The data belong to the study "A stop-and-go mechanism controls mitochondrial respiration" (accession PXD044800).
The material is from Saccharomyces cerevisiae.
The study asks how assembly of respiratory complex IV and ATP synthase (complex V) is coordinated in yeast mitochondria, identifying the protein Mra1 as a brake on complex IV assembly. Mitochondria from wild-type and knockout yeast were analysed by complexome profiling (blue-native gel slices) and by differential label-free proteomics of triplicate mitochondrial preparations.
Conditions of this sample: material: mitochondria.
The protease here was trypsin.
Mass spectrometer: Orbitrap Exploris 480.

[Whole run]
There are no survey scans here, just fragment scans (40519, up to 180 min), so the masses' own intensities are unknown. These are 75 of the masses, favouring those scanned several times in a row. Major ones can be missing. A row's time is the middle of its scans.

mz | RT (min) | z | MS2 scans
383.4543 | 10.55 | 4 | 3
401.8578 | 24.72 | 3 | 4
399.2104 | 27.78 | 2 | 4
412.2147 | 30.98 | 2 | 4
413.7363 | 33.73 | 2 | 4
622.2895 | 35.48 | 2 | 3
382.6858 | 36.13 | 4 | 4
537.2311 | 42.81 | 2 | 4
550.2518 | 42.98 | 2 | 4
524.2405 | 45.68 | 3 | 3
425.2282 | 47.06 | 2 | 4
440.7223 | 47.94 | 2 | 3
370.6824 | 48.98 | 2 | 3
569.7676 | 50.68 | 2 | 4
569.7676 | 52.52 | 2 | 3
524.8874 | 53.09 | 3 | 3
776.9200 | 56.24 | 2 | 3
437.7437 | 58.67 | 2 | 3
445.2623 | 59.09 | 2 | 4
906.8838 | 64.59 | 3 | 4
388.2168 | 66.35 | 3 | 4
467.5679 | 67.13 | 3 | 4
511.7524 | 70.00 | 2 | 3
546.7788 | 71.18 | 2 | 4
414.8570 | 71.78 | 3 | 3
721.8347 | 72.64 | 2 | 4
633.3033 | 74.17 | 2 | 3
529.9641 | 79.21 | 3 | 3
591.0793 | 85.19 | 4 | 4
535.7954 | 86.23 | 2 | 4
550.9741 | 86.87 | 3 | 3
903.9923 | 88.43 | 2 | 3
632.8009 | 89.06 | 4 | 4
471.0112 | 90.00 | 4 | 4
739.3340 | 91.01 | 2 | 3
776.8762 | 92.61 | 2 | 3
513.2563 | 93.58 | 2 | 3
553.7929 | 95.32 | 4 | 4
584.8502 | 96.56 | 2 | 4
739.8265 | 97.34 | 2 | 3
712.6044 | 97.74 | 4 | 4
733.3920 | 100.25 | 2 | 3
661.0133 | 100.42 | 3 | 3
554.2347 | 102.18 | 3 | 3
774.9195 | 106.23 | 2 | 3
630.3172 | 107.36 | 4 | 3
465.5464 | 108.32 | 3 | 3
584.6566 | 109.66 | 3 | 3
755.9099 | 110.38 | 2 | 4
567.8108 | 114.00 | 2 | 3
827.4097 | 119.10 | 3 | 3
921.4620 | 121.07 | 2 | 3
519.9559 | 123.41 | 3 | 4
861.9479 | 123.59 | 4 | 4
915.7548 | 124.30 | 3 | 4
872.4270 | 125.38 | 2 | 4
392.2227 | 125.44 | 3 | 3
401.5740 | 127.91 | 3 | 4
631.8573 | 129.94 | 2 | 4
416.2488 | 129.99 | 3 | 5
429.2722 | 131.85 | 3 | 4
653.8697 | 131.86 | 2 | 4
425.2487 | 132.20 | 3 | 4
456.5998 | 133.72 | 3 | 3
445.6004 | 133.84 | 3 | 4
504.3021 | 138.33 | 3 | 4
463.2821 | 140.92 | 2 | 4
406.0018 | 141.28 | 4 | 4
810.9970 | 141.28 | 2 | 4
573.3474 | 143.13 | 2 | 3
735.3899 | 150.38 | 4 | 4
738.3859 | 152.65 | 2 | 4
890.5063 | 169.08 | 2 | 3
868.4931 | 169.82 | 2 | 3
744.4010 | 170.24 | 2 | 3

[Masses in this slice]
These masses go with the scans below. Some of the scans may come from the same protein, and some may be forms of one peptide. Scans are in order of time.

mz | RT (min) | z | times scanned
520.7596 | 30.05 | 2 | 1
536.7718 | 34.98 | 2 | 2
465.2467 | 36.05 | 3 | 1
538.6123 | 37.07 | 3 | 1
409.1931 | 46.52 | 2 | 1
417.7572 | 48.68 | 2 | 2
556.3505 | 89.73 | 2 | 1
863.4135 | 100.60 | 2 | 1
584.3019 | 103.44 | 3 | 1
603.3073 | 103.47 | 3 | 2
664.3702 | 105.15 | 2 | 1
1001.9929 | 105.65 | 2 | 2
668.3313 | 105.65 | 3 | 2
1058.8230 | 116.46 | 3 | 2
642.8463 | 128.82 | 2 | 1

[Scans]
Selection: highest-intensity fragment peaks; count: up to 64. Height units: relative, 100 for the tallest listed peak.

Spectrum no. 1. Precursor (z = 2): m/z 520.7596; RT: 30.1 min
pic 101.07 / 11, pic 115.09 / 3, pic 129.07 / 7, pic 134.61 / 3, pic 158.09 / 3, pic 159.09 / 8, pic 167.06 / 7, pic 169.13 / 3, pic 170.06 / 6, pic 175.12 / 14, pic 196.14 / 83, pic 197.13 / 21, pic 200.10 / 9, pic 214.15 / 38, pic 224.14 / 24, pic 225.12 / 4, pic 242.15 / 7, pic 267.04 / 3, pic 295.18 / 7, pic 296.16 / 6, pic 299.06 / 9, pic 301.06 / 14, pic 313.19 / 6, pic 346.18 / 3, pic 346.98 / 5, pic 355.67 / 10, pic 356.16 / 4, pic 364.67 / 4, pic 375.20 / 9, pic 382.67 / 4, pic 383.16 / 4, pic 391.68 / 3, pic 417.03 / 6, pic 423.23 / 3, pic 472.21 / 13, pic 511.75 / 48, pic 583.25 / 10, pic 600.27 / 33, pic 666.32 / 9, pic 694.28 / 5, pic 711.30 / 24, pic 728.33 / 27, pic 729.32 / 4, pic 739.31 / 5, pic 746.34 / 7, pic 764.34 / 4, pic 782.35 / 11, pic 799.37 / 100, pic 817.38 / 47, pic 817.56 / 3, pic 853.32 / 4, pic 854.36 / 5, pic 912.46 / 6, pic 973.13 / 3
Peptide call: QIAQQD[Dehydrated]AER
Reliability: good
From: Prohibitin-1 (PHB1, P40961)
Peak identities: [(175.12, "y1"), (375.20, "y3"), (472.21, "y4"), (600.27, "y5"), (728.33, "y6"), (364.67, "y6++"), (799.37, "y7"), (912.46, "y8"), (242.15, "b2"), (313.19, "b3"), (666.32, "b6"), (158.09, "y1-NH3"), (583.25, "y5-NH3"), (711.30, "y6-NH3"), (355.67, "y6-H2O++"), (356.16, "y6-NH3++"), (782.35, "y7-NH3"), (391.68, "y7-NH3++"), (224.14, "b2-H2O"), (225.12, "b2-NH3"), (295.18, "b3-H2O"), (296.16, "b3-NH3"), (423.23, "b4-H2O"), (101.07, "a1"), (214.15, "a2"), (511.75, "parent-H2O++"), (200.10, "int. AQ")]

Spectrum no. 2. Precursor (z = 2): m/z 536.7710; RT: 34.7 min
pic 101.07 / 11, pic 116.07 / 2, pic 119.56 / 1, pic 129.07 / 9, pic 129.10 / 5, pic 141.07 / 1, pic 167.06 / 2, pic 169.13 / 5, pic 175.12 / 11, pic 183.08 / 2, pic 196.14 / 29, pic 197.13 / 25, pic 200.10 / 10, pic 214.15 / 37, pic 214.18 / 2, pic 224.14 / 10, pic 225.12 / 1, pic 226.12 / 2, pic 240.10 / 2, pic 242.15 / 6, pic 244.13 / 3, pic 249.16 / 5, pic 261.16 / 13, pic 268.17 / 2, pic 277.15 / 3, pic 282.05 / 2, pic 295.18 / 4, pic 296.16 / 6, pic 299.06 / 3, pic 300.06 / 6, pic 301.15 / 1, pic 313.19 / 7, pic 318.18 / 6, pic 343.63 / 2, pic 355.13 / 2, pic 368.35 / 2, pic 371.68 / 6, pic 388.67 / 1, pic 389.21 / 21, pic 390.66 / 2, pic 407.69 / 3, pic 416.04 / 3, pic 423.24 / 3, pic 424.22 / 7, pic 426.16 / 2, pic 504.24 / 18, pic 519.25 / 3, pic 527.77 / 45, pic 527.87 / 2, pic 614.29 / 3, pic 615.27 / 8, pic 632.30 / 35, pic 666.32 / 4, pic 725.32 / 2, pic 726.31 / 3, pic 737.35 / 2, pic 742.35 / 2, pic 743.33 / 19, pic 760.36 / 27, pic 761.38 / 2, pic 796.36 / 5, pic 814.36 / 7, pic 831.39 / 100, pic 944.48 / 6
Compared with scan 1, this peptide measures about 32.02 Da heavier. Recurring here: scan 1's b2, b3 and y1. Shifted by that mass: that scan's y4 to 504.24, y5 to 632.30, y6 to 760.36, y7 to 831.39, y8 to 944.48.
Peptide call: QIAQQDAE[Methyl]R
Reliability: good
From: Prohibitin-1 (PHB1, P40961)
Peak identities: [(175.12, "y1"), (318.18, "y2"), (389.21, "y3"), (504.24, "y4"), (632.30, "y5"), (760.36, "y6"), (831.39, "y7"), (944.48, "y8"), (242.15, "b2"), (313.19, "b3"), (301.15, "y2-NH3"), (614.29, "y5-H2O"), (615.27, "y5-NH3"), (742.35, "y6-H2O"), (743.33, "y6-NH3"), (371.68, "y6-H2O++"), (814.36, "y7-NH3"), (407.69, "y7-NH3++"), (224.14, "b2-H2O"), (225.12, "b2-NH3"), (295.18, "b3-H2O"), (296.16, "b3-NH3"), (423.24, "b4-H2O"), (424.22, "b4-NH3"), (666.32, "b6-H2O"), (737.35, "b7-H2O"), (101.07, "a1"), (214.15, "a2"), (527.77, "parent-H2O++"), (200.10, "int. AQ")]

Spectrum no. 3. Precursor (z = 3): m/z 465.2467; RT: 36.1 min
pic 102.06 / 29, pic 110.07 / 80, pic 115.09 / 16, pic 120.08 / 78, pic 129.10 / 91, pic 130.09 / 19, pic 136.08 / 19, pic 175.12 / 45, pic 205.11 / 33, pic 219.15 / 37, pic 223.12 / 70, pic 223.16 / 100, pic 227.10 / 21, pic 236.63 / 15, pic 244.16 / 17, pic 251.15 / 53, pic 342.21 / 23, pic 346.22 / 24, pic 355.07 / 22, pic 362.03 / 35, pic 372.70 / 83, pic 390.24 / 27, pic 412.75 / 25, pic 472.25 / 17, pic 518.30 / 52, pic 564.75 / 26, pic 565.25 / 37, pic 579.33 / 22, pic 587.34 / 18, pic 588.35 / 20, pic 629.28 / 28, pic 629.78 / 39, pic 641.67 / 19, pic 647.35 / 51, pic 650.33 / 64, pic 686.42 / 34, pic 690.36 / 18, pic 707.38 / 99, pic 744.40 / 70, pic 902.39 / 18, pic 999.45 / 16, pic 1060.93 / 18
Peptide call: HILNGDPEQSKR
Reliability: good
From: Cardiolipin-specific deacylase 1, mitochondrial (CLD1, P53264)
Peak identities: [(175.12, "y1"), (390.24, "y3"), (518.30, "y4"), (647.35, "y5"), (744.40, "y6"), (372.70, "y6++"), (251.15, "b2"), (650.33, "b6"), (346.22, "b3-H2O"), (223.16, "a2"), (102.06, "imm. E"), (110.07, "imm. H")]

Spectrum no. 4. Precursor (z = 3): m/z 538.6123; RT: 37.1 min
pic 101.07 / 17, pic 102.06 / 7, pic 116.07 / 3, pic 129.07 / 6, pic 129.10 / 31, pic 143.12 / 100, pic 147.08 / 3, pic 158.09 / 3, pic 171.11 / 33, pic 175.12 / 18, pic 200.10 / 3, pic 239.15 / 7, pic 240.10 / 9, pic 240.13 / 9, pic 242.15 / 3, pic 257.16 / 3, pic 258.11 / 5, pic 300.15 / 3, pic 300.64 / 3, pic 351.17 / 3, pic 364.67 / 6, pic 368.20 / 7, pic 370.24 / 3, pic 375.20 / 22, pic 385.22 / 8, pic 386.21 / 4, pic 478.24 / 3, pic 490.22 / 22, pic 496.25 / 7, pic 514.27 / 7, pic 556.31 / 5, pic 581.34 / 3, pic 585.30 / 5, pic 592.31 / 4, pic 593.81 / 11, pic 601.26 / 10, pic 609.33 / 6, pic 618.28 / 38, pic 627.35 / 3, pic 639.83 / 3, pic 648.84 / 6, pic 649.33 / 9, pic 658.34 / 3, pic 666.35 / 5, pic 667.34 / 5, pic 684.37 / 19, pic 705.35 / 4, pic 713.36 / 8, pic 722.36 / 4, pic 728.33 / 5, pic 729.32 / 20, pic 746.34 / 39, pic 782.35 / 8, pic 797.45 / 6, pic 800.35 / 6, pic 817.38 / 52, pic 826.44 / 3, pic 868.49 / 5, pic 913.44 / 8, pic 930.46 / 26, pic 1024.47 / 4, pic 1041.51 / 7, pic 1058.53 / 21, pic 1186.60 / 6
Peptide call: AVEQKQIAQQDAER
Reliability: firm
From: Prohibitin-1 (PHB1, P40961)
Peak identities: [(175.12, "y1"), (375.20, "y3"), (490.22, "y4"), (618.28, "y5"), (746.34, "y6"), (817.38, "y7"), (930.46, "y8"), (1058.53, "y9"), (1186.60, "y10"), (593.81, "y10++"), (722.36, "y12++"), (171.11, "b2"), (300.15, "b3"), (556.31, "b5"), (684.37, "b6"), (797.45, "b7"), (868.49, "b8"), (158.09, "y1-NH3"), (601.26, "y5-NH3"), (300.64, "y5-H2O++"), (728.33, "y6-H2O"), (729.32, "y6-NH3"), (364.67, "y6-H2O++"), (800.35, "y7-NH3"), (913.44, "y8-NH3"), (1041.51, "y9-NH3"), (585.30, "y10-NH3++"), (648.84, "y11-H2O++"), (649.33, "y11-NH3++"), (713.36, "y12-H2O++"), (666.35, "b6-H2O"), (667.34, "b6-NH3"), (143.12, "a2"), (200.10, "int. AQ"), (240.10, "int. EQ-H2O"), (242.15, "int. QI"), (258.11, "int. EQ"), (370.24, "int. KQI"), (514.27, "int. EQKQ"), (101.07, "imm. Q"), (102.06, "imm. E")]

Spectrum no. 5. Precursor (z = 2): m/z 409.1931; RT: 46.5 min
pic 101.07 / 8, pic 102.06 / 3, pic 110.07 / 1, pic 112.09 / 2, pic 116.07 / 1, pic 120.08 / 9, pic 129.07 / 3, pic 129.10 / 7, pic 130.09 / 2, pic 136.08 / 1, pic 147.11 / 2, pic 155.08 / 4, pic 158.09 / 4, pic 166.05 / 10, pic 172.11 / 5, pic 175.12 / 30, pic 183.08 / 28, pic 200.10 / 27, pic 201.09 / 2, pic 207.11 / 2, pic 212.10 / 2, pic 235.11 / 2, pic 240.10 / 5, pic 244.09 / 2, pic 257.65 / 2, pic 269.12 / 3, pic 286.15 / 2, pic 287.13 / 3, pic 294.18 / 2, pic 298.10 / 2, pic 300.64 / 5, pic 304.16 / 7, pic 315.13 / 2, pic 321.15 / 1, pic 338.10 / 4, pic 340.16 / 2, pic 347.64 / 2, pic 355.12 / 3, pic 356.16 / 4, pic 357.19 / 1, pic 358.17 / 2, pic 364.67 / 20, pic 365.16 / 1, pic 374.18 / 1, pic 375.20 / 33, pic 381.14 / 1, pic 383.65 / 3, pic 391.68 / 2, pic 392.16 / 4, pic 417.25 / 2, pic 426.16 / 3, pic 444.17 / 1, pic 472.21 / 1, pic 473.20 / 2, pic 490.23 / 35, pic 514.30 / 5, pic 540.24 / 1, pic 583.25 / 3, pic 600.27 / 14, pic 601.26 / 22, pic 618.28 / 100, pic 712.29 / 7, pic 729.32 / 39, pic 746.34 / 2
Against scan 4, the neutral mass is about 796.44 Da lighter. Recurring here: that scan's y1, y3, y4, y5 and y6.
Peptide call: AQQDAER
Reliability: firm
From: Prohibitin-1 (PHB1, P40961)
Peak identities: [(175.12, "y1"), (304.16, "y2"), (375.20, "y3"), (490.23, "y4"), (618.28, "y5"), (746.34, "y6"), (200.10, "b2"), (158.09, "y1-NH3"), (286.15, "y2-H2O"), (287.13, "y2-NH3"), (357.19, "y3-H2O"), (358.17, "y3-NH3"), (472.21, "y4-H2O"), (473.20, "y4-NH3"), (600.27, "y5-H2O"), (601.26, "y5-NH3"), (300.64, "y5-H2O++"), (729.32, "y6-NH3"), (364.67, "y6-H2O++"), (365.16, "y6-NH3++"), (183.08, "b2-NH3"), (426.16, "b4-NH3"), (172.11, "a2"), (201.09, "int. AE"), (244.09, "int. QD"), (315.13, "int. QDA"), (444.17, "int. QDAE"), (101.07, "imm. Q"), (102.06, "imm. E"), (112.09, "imm. R-NH3")]

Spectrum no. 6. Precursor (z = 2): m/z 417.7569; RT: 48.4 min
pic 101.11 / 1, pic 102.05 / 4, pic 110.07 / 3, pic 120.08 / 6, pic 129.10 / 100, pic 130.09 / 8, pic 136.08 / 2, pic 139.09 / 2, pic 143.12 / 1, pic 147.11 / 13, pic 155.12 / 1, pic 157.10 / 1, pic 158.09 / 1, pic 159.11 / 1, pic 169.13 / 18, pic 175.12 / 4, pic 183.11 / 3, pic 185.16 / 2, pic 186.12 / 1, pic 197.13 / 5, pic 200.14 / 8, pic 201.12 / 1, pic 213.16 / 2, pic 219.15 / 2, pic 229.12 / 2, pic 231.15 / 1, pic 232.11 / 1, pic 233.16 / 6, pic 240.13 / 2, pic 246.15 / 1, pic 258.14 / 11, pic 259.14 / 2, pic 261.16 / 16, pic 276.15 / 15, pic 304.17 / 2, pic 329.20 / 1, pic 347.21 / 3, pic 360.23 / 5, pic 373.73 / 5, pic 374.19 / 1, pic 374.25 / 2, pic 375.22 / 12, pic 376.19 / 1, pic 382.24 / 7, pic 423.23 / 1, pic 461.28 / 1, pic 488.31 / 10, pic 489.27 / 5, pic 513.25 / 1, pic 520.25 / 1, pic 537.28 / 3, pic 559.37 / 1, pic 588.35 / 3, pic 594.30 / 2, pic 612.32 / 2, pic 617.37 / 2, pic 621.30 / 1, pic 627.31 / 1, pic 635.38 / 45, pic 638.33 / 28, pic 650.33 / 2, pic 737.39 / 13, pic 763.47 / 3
Peptide call: AKFLVEK
Reliability: firm
From: Prohibitin-1 (PHB1, P40961)
Peak identities: [(147.11, "y1"), (276.15, "y2"), (375.22, "y3"), (488.31, "y4"), (635.38, "y5"), (763.47, "y6"), (382.24, "y6++"), (200.14, "b2"), (347.21, "b3"), (559.37, "b5"), (129.10, "y1-H2O"), (130.09, "y1-NH3"), (258.14, "y2-H2O"), (617.37, "y5-H2O"), (373.73, "y6-NH3++"), (183.11, "b2-NH3"), (329.20, "b3-H2O"), (360.23, "int. FLV"), (489.27, "int. FLVE"), (101.11, "imm. K"), (102.05, "imm. E"), (120.08, "imm. F")]

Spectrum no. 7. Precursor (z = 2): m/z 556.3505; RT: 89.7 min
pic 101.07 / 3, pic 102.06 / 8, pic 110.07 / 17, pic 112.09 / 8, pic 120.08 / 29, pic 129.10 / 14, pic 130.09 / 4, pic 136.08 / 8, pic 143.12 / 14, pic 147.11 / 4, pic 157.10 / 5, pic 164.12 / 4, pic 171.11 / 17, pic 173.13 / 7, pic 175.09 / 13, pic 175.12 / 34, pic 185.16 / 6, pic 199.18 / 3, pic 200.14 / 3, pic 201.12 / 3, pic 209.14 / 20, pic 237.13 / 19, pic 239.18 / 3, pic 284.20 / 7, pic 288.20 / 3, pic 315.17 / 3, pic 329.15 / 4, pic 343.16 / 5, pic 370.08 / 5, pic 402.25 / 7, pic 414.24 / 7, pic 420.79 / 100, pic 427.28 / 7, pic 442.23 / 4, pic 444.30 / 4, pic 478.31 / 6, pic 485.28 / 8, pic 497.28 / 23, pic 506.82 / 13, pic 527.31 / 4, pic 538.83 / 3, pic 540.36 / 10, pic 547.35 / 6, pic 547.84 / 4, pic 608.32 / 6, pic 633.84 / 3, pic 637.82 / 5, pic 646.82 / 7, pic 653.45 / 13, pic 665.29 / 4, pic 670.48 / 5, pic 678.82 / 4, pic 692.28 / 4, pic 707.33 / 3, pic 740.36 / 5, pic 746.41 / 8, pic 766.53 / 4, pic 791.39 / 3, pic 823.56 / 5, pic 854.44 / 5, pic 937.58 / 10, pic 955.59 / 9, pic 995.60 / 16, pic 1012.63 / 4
Peptide call: VGDGLLLIRR
Reliability: firm
From: Prohibitin-1 (PHB1, P40961)
Peak identities: [(175.12, "y1"), (444.30, "y3"), (420.79, "y7++"), (478.31, "y8++"), (1012.63, "y9"), (506.82, "y9++"), (157.10, "b2"), (329.15, "b4"), (442.23, "b5"), (937.58, "b9"), (427.28, "y3-NH3"), (540.36, "y4-NH3"), (653.45, "y5-NH3"), (766.53, "y6-NH3"), (823.56, "y7-NH3"), (995.60, "y9-NH3"), (129.10, "a2"), (414.24, "a5"), (547.35, "parent-H2O++"), (547.84, "parent-NH3++"), (143.12, "int. GL-CO"), (171.11, "int. GL"), (284.20, "int. GLL"), (343.16, "int. GDGL"), (112.09, "imm. R-NH3")]

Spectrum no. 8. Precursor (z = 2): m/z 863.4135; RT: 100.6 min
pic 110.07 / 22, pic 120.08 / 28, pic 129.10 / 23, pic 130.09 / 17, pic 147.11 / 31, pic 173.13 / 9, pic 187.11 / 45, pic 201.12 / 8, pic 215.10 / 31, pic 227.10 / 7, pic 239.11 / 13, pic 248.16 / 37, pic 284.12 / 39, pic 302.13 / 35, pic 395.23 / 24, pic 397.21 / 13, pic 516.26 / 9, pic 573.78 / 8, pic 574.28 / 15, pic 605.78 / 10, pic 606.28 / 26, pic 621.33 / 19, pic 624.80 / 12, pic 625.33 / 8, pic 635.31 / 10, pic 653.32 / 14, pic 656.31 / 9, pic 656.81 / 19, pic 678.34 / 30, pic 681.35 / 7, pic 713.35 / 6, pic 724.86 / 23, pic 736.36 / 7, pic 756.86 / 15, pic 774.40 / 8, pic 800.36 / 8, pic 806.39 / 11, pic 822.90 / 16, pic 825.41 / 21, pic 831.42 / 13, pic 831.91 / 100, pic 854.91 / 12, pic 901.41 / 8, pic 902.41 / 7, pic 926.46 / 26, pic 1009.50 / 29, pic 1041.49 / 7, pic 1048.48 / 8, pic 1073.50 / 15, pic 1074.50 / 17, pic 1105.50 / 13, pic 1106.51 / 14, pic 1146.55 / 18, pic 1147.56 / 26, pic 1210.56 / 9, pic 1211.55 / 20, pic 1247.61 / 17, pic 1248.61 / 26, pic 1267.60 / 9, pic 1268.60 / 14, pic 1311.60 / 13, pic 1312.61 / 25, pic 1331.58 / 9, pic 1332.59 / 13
Peptide call: DVSITHM[Oxidation]TFGPEFTK
Reliability: firm
From: Prohibitin-1 (PHB1, P40961)
Peak identities: [(147.11, "y1"), (248.16, "y2"), (395.23, "y3"), (621.33, "y5"), (678.34, "y6"), (825.41, "y7"), (926.46, "y8"), (1073.50, "y9"), (1210.56, "y10"), (605.78, "y10++"), (1311.60, "y11"), (656.31, "y11++"), (215.10, "b2"), (302.13, "b3"), (516.26, "b5"), (653.32, "b6"), (800.36, "b7"), (901.41, "b8"), (1048.48, "b9"), (1105.50, "b10"), (1331.58, "b12"), (129.10, "y1-H2O"), (130.09, "y1-NH3"), (1009.50, "y9-CH4SO"), (1146.55, "y10-CH4SO"), (573.78, "y10-CH4SO++"), (1247.61, "y11-CH4SO"), (284.12, "b3-H2O"), (397.21, "b4-H2O"), (635.31, "b6-H2O"), (736.36, "b7-CH4SO"), (1267.60, "b12-CH4SO"), (187.11, "a2"), (625.33, "a6"), (831.42, "parent-CH4SO++"), (173.13, "int. SI-CO"), (201.12, "int. SI"), (227.10, "int. PE"), (239.11, "int. TH"), (110.07, "imm. H"), (120.08, "imm. F"), (1074.50, "y9 iso1"), (1106.51, "b10 iso1"), (1147.56, "y10-CH4SO iso1"), (1268.60, "b12-CH4SO iso1"), (1332.59, "b12 iso1")]

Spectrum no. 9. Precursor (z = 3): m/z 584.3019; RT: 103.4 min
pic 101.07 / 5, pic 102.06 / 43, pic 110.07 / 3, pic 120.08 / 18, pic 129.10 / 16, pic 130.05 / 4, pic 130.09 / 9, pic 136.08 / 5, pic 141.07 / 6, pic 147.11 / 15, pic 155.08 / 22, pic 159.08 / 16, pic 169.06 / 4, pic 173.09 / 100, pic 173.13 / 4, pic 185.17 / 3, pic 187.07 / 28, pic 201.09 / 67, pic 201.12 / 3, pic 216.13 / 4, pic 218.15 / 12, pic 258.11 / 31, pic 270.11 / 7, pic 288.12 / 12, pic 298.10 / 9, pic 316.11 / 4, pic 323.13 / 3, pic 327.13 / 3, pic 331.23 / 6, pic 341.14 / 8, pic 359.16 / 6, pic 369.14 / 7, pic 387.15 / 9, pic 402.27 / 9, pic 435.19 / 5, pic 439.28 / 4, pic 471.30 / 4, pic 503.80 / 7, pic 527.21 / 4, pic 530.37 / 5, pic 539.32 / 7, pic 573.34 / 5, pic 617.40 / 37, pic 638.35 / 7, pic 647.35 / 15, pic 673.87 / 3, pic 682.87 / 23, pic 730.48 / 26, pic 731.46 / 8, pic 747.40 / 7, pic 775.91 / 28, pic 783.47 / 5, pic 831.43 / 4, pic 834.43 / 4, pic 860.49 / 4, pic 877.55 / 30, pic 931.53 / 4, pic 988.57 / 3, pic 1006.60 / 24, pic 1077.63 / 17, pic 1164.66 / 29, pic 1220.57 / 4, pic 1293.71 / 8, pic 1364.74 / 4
Peptide call: AEGEAESAEFISKALAK
Reliability: firm
From: Prohibitin-1 (PHB1, P40961)
Peak identities: [(147.11, "y1"), (218.15, "y2"), (331.23, "y3"), (402.27, "y4"), (530.37, "y5"), (617.40, "y6"), (730.48, "y7"), (877.55, "y8"), (439.28, "y8++"), (1006.60, "y9"), (503.80, "y9++"), (1077.63, "y10"), (539.32, "y10++"), (1164.66, "y11"), (1293.71, "y12"), (647.35, "y12++"), (1364.74, "y13"), (682.87, "y13++"), (747.40, "y14++"), (775.91, "y15++"), (201.09, "b2"), (258.11, "b3"), (129.10, "y1-H2O"), (130.09, "y1-NH3"), (201.12, "y2-NH3"), (638.35, "y12-H2O++"), (673.87, "y13-H2O++"), (831.43, "y16-H2O++"), (369.14, "b4-H2O"), (173.09, "a2"), (141.07, "int. SA-H2O"), (159.08, "int. SA"), (169.06, "int. EG-H2O"), (187.07, "int. EG"), (216.13, "int. SK"), (270.11, "int. AES-H2O"), (288.12, "int. AES"), (298.10, "int. EGE-H2O"), (316.11, "int. EGE"), (359.16, "int. AESA"), (435.19, "int. SAEF"), (102.06, "imm. E"), (120.08, "imm. F")]

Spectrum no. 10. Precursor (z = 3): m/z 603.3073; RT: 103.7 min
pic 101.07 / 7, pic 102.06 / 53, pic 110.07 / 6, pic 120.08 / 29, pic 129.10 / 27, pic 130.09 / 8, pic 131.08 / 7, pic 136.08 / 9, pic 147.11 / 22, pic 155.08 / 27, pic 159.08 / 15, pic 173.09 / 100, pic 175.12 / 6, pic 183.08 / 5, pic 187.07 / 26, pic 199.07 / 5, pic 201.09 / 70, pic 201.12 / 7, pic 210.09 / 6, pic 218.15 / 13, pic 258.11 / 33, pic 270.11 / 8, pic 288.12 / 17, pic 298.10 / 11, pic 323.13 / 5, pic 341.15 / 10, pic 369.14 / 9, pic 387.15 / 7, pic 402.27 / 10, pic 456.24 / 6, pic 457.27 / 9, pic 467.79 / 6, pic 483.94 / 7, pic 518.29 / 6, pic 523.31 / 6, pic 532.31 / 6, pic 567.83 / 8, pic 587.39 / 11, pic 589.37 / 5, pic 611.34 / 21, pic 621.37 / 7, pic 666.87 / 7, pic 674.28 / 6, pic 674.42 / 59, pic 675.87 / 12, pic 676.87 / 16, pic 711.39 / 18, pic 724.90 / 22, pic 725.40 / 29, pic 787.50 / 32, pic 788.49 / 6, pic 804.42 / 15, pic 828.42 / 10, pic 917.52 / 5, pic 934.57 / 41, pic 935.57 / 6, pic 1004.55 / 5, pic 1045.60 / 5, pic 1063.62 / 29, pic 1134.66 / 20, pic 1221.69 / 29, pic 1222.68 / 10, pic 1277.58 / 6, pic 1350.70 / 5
Relative to scan 9, the neutral mass is about 57.02 Da heavier. The peaks in common include scan 9's b2, b3, y1, y2 and y4. Shifted by that mass, divided by the ion's charge: scan 9's y5 to 587.39, y6 to 674.42, y7 to 787.50, y8 to 934.57, y8++ to 467.79.
Peptide call: AEGEAESAEFISK[Carbamidomethyl]ALAK
Reliability: good
From: Prohibitin-1 (PHB1, P40961)
Peak identities: [(147.11, "y1"), (218.15, "y2"), (402.27, "y4"), (587.39, "y5"), (674.42, "y6"), (787.50, "y7"), (934.57, "y8"), (467.79, "y8++"), (1063.62, "y9"), (532.31, "y9++"), (1134.66, "y10"), (567.83, "y10++"), (1221.69, "y11"), (611.34, "y11++"), (675.87, "y12++"), (711.39, "y13++"), (804.42, "y15++"), (201.09, "b2"), (258.11, "b3"), (387.15, "b4"), (129.10, "y1-H2O"), (130.09, "y1-NH3"), (201.12, "y2-NH3"), (1045.60, "y9-H2O"), (523.31, "y9-H2O++"), (666.87, "y12-H2O++"), (183.08, "b2-H2O"), (369.14, "b4-H2O"), (173.09, "a2"), (131.08, "int. SA-CO"), (159.08, "int. SA"), (187.07, "int. EG"), (270.11, "int. AES-H2O"), (288.12, "int. AES"), (102.06, "imm. E"), (120.08, "imm. F")]

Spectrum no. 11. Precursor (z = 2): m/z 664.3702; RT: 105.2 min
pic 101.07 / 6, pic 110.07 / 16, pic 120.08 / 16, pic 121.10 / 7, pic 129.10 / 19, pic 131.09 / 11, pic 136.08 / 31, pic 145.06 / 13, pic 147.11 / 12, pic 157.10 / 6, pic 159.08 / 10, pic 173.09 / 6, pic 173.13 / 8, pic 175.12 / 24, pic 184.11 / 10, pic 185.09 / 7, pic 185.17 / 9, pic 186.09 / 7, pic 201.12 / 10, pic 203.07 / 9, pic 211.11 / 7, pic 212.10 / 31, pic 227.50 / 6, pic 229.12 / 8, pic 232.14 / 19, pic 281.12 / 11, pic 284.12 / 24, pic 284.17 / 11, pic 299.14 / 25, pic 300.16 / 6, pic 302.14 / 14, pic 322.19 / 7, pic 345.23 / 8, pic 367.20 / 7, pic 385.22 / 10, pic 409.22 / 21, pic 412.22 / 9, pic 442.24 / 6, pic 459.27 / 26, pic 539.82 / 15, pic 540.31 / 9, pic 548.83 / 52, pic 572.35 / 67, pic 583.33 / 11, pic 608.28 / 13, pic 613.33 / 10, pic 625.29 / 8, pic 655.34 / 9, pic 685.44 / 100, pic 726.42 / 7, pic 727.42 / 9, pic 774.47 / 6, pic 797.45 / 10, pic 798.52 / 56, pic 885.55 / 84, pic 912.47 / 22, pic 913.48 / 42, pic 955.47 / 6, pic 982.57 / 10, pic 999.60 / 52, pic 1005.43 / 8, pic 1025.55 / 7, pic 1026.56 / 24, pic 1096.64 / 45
Peptide call: SGSPNSLLLNIGR
Reliability: firm
From: Prohibitin-1 (PHB1, P40961)
Peak identities: [(175.12, "y1"), (232.14, "y2"), (345.23, "y3"), (459.27, "y4"), (572.35, "y5"), (685.44, "y6"), (798.52, "y7"), (885.55, "y8"), (999.60, "y9"), (1096.64, "y10"), (548.83, "y10++"), (145.06, "b2"), (442.24, "y4-NH3"), (982.57, "y9-NH3"), (539.82, "y10-H2O++"), (540.31, "y10-NH3++"), (583.33, "y11-H2O++"), (625.29, "b7-H2O"), (157.10, "int. SP-CO"), (173.13, "int. SL-CO"), (184.11, "int. PN-CO"), (185.09, "int. SP"), (201.12, "int. SL"), (212.10, "int. PN"), (281.12, "int. SPN-H2O"), (299.14, "int. SPN"), (412.22, "int. PNSL")]

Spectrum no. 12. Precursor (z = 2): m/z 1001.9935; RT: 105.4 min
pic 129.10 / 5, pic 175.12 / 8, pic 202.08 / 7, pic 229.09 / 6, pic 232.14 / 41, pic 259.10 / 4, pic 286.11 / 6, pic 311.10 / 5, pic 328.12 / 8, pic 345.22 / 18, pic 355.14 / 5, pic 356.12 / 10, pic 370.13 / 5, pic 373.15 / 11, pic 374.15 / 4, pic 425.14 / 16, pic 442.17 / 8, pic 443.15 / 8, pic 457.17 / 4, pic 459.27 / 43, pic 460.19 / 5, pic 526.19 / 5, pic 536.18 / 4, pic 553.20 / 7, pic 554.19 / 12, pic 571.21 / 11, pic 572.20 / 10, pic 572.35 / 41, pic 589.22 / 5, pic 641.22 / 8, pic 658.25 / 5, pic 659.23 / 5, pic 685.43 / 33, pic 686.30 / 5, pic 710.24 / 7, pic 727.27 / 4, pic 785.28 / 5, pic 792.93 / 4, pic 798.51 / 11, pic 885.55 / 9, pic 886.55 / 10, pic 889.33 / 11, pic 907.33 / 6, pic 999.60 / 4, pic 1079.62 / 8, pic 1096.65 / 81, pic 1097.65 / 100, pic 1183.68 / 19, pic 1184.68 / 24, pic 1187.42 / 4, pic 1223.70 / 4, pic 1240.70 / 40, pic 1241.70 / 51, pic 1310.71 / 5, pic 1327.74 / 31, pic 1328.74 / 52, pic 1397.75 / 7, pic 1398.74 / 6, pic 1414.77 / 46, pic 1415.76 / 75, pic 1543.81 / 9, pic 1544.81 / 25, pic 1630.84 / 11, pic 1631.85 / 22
Compared with scan 11, this peptide measures about 675.25 Da heavier. Recurring here: scan 11's y3, y4, y5, y6, y7, y8, y9 and y10.
Peptide call: SGGGNSESSGSPNSLLLNIGR
Reliability: firm
From: Prohibitin-1 (PHB1, P40961)
Peak identities: [(175.12, "y1"), (232.14, "y2"), (345.22, "y3"), (459.27, "y4"), (572.35, "y5"), (685.43, "y6"), (798.51, "y7"), (885.55, "y8"), (999.60, "y9"), (1096.65, "y10"), (1183.68, "y11"), (1240.70, "y12"), (1327.74, "y13"), (1414.77, "y14"), (1543.81, "y15"), (1630.84, "y16"), (202.08, "b3"), (259.10, "b4"), (373.15, "b5"), (589.22, "b7"), (907.33, "b11"), (1079.62, "y10-NH3"), (1310.71, "y13-NH3"), (1397.75, "y14-NH3"), (355.14, "b5-H2O"), (356.12, "b5-NH3"), (442.17, "b6-H2O"), (443.15, "b6-NH3"), (571.21, "b7-H2O"), (572.20, "b7-NH3"), (658.25, "b8-H2O"), (659.23, "b8-NH3"), (889.33, "b11-H2O"), (229.09, "int. GGN"), (886.55, "y8 iso1"), (1097.65, "y10 iso1"), (1184.68, "y11 iso1"), (1241.70, "y12 iso1")]

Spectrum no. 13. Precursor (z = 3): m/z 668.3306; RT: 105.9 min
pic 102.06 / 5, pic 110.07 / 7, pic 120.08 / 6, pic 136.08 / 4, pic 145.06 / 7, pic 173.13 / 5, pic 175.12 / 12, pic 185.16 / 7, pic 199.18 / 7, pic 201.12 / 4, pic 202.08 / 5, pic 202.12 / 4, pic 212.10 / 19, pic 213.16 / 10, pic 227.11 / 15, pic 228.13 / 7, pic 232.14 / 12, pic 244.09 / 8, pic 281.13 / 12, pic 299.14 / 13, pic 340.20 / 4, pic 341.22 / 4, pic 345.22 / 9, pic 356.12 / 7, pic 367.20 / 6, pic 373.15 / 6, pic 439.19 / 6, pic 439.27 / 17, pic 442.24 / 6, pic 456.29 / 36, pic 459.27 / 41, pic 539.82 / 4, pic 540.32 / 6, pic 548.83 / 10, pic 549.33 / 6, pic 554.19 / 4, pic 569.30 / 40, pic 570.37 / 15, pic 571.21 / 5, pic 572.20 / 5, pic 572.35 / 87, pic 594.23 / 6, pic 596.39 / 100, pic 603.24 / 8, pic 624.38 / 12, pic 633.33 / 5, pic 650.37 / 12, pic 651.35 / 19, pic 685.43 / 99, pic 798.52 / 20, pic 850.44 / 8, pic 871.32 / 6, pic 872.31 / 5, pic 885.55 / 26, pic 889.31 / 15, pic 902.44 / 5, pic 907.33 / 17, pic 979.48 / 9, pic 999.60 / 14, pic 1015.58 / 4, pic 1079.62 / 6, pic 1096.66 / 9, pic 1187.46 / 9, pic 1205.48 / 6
Same neutral mass as scan 12, in a different charge state. Shared peaks include that scan's y3, y4, y5, y6, y7, y8, y9 and y10.
Peptide call: SGGGNSESSGSPNSLLLNIGR
Reliability: firm
From: Prohibitin-1 (PHB1, P40961)
Peak identities: [(175.12, "y1"), (232.14, "y2"), (345.22, "y3"), (459.27, "y4"), (572.35, "y5"), (685.43, "y6"), (798.52, "y7"), (885.55, "y8"), (999.60, "y9"), (1096.66, "y10"), (548.83, "y10++"), (145.06, "b2"), (202.08, "b3"), (373.15, "b5"), (907.33, "b11"), (1205.48, "b14"), (442.24, "y4-NH3"), (1079.62, "y10-NH3"), (539.82, "y10-H2O++"), (540.32, "y10-NH3++"), (356.12, "b5-NH3"), (571.21, "b7-H2O"), (1187.46, "b14-H2O"), (173.13, "int. SL-CO"), (201.12, "int. SL"), (212.10, "int. PN"), (228.13, "int. LN"), (281.13, "int. SPN-H2O"), (299.14, "int. SPN"), (341.22, "int. LLN"), (102.06, "imm. E")]

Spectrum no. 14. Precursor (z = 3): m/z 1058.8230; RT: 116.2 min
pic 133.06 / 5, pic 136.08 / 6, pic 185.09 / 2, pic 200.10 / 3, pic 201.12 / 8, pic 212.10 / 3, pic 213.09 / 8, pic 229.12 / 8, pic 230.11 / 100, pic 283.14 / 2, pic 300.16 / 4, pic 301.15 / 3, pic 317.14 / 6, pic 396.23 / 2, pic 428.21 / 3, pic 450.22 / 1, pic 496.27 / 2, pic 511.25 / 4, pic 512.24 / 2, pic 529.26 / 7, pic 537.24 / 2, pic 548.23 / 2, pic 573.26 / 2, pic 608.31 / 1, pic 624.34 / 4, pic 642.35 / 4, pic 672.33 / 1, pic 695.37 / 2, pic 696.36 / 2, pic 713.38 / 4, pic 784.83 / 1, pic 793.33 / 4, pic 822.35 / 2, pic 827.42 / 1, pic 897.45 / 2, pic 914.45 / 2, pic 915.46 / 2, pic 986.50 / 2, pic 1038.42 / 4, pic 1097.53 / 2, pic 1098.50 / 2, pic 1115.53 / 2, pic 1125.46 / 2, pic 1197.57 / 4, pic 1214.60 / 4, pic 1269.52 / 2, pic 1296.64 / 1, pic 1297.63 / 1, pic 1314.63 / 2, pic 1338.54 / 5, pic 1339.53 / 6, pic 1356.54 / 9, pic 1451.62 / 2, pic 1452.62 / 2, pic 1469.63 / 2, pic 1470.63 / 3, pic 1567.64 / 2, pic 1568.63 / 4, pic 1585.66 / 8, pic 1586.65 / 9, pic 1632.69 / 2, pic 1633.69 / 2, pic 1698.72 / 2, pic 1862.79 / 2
Peptide call: DIAQTLANSSNVVYLPSQHSGGGNSESSGSPN
Reliability: firm
From: Prohibitin-1 (PHB1, P40961)
Peak identities: [(133.06, "y1"), (230.11, "y2"), (317.14, "y3"), (548.23, "y6"), (1585.66, "y17"), (793.33, "y17++"), (1698.72, "y18"), (229.12, "b2"), (300.16, "b3"), (428.21, "b4"), (529.26, "b5"), (642.35, "b6"), (713.38, "b7"), (827.42, "b8"), (914.45, "b9"), (1115.53, "b11"), (1214.60, "b12"), (212.10, "y2-H2O"), (213.09, "y2-NH3"), (1567.64, "y17-H2O"), (1568.63, "y17-NH3"), (784.83, "y17-NH3++"), (511.25, "b5-H2O"), (512.24, "b5-NH3"), (624.34, "b6-H2O"), (695.37, "b7-H2O"), (696.36, "b7-NH3"), (897.45, "b9-NH3"), (1097.53, "b11-H2O"), (1098.50, "b11-NH3"), (1197.57, "b12-NH3"), (1296.64, "b13-NH3"), (201.12, "a2"), (185.09, "int. PS"), (200.10, "int. AQ"), (283.14, "int. AQT-H2O"), (301.15, "int. AQT"), (537.24, "int. PSQHS"), (136.08, "imm. Y"), (1586.65, "y17 iso1")]

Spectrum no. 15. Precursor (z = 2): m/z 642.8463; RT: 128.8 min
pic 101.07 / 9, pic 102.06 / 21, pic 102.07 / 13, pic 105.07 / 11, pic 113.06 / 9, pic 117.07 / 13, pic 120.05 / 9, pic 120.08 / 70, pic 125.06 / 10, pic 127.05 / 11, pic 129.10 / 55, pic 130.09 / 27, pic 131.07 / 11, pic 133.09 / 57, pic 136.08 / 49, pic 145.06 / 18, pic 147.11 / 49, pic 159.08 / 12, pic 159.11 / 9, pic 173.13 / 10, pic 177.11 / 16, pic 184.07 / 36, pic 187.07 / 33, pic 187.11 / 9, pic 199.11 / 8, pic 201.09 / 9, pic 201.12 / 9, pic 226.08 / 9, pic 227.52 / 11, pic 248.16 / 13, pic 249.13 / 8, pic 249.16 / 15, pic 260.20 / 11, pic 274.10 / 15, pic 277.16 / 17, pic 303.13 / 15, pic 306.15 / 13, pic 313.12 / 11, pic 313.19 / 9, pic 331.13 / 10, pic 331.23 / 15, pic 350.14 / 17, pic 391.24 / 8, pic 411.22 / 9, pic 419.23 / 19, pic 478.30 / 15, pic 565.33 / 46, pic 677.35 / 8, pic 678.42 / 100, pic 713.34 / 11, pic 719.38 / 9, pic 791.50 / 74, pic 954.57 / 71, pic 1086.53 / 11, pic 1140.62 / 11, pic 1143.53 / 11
Peptide call: GSGEYLLSFALK
Reliability: firm
From: Cardiolipin-specific deacylase 1, mitochondrial (CLD1, P53264)
Peak identities: [(147.11, "y1"), (260.20, "y2"), (331.23, "y3"), (478.30, "y4"), (565.33, "y5"), (678.42, "y6"), (791.50, "y7"), (954.57, "y8"), (1140.62, "y10"), (145.06, "b2"), (331.13, "b4"), (129.10, "y1-H2O"), (130.09, "y1-NH3"), (127.05, "b2-H2O"), (184.07, "b3-H2O"), (313.12, "b4-H2O"), (117.07, "a2"), (303.13, "a4"), (159.08, "int. GE-CO"), (173.13, "int. LS-CO"), (187.07, "int. GE"), (201.12, "int. LS"), (249.16, "int. YL-CO"), (274.10, "int. SGE"), (277.16, "int. YL"), (306.15, "int. SFA"), (350.14, "int. GEY"), (102.06, "imm. E"), (120.08, "imm. F"), (136.08, "imm. Y")]

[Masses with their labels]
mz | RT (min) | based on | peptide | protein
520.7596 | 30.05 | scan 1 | QIAQQD[Dehydrated]AER | PHB1
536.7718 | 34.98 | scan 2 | QIAQQDAE[Methyl]R | PHB1
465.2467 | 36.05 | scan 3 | HILNGDPEQSKR | CLD1
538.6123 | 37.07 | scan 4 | AVEQKQIAQQDAER | PHB1
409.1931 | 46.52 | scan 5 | AQQDAER | PHB1
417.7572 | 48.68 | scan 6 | AKFLVEK | PHB1
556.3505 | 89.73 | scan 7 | VGDGLLLIRR | PHB1
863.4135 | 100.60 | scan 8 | DVSITHM[Oxidation]TFGPEFTK | PHB1
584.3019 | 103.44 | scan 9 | AEGEAESAEFISKALAK | PHB1
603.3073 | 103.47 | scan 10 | AEGEAESAEFISK[Carbamidomethyl]ALAK | PHB1
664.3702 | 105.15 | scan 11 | SGSPNSLLLNIGR | PHB1
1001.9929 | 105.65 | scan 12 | SGGGNSESSGSPNSLLLNIGR | PHB1
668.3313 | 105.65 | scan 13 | SGGGNSESSGSPNSLLLNIGR | PHB1
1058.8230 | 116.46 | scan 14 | DIAQTLANSSNVVYLPSQHSGGGNSESSGSPN | PHB1
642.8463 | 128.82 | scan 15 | GSGEYLLSFALK | CLD1

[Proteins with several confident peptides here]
- Scans 1, 2, 4, 5, 6, 7, 8, 9, 10, 11, 12, 13 and 14: 10 peptides of Prohibitin-1 (PHB1, P40961). These scans cover residues 169-204, 216-242 and 248-287 of its 287 residues.
- Scans 3 and 15: 2 peptides of Cardiolipin-specific deacylase 1, mitochondrial (CLD1, P53264). These scans cover residues 317-328 and 344-355 of its 445 residues.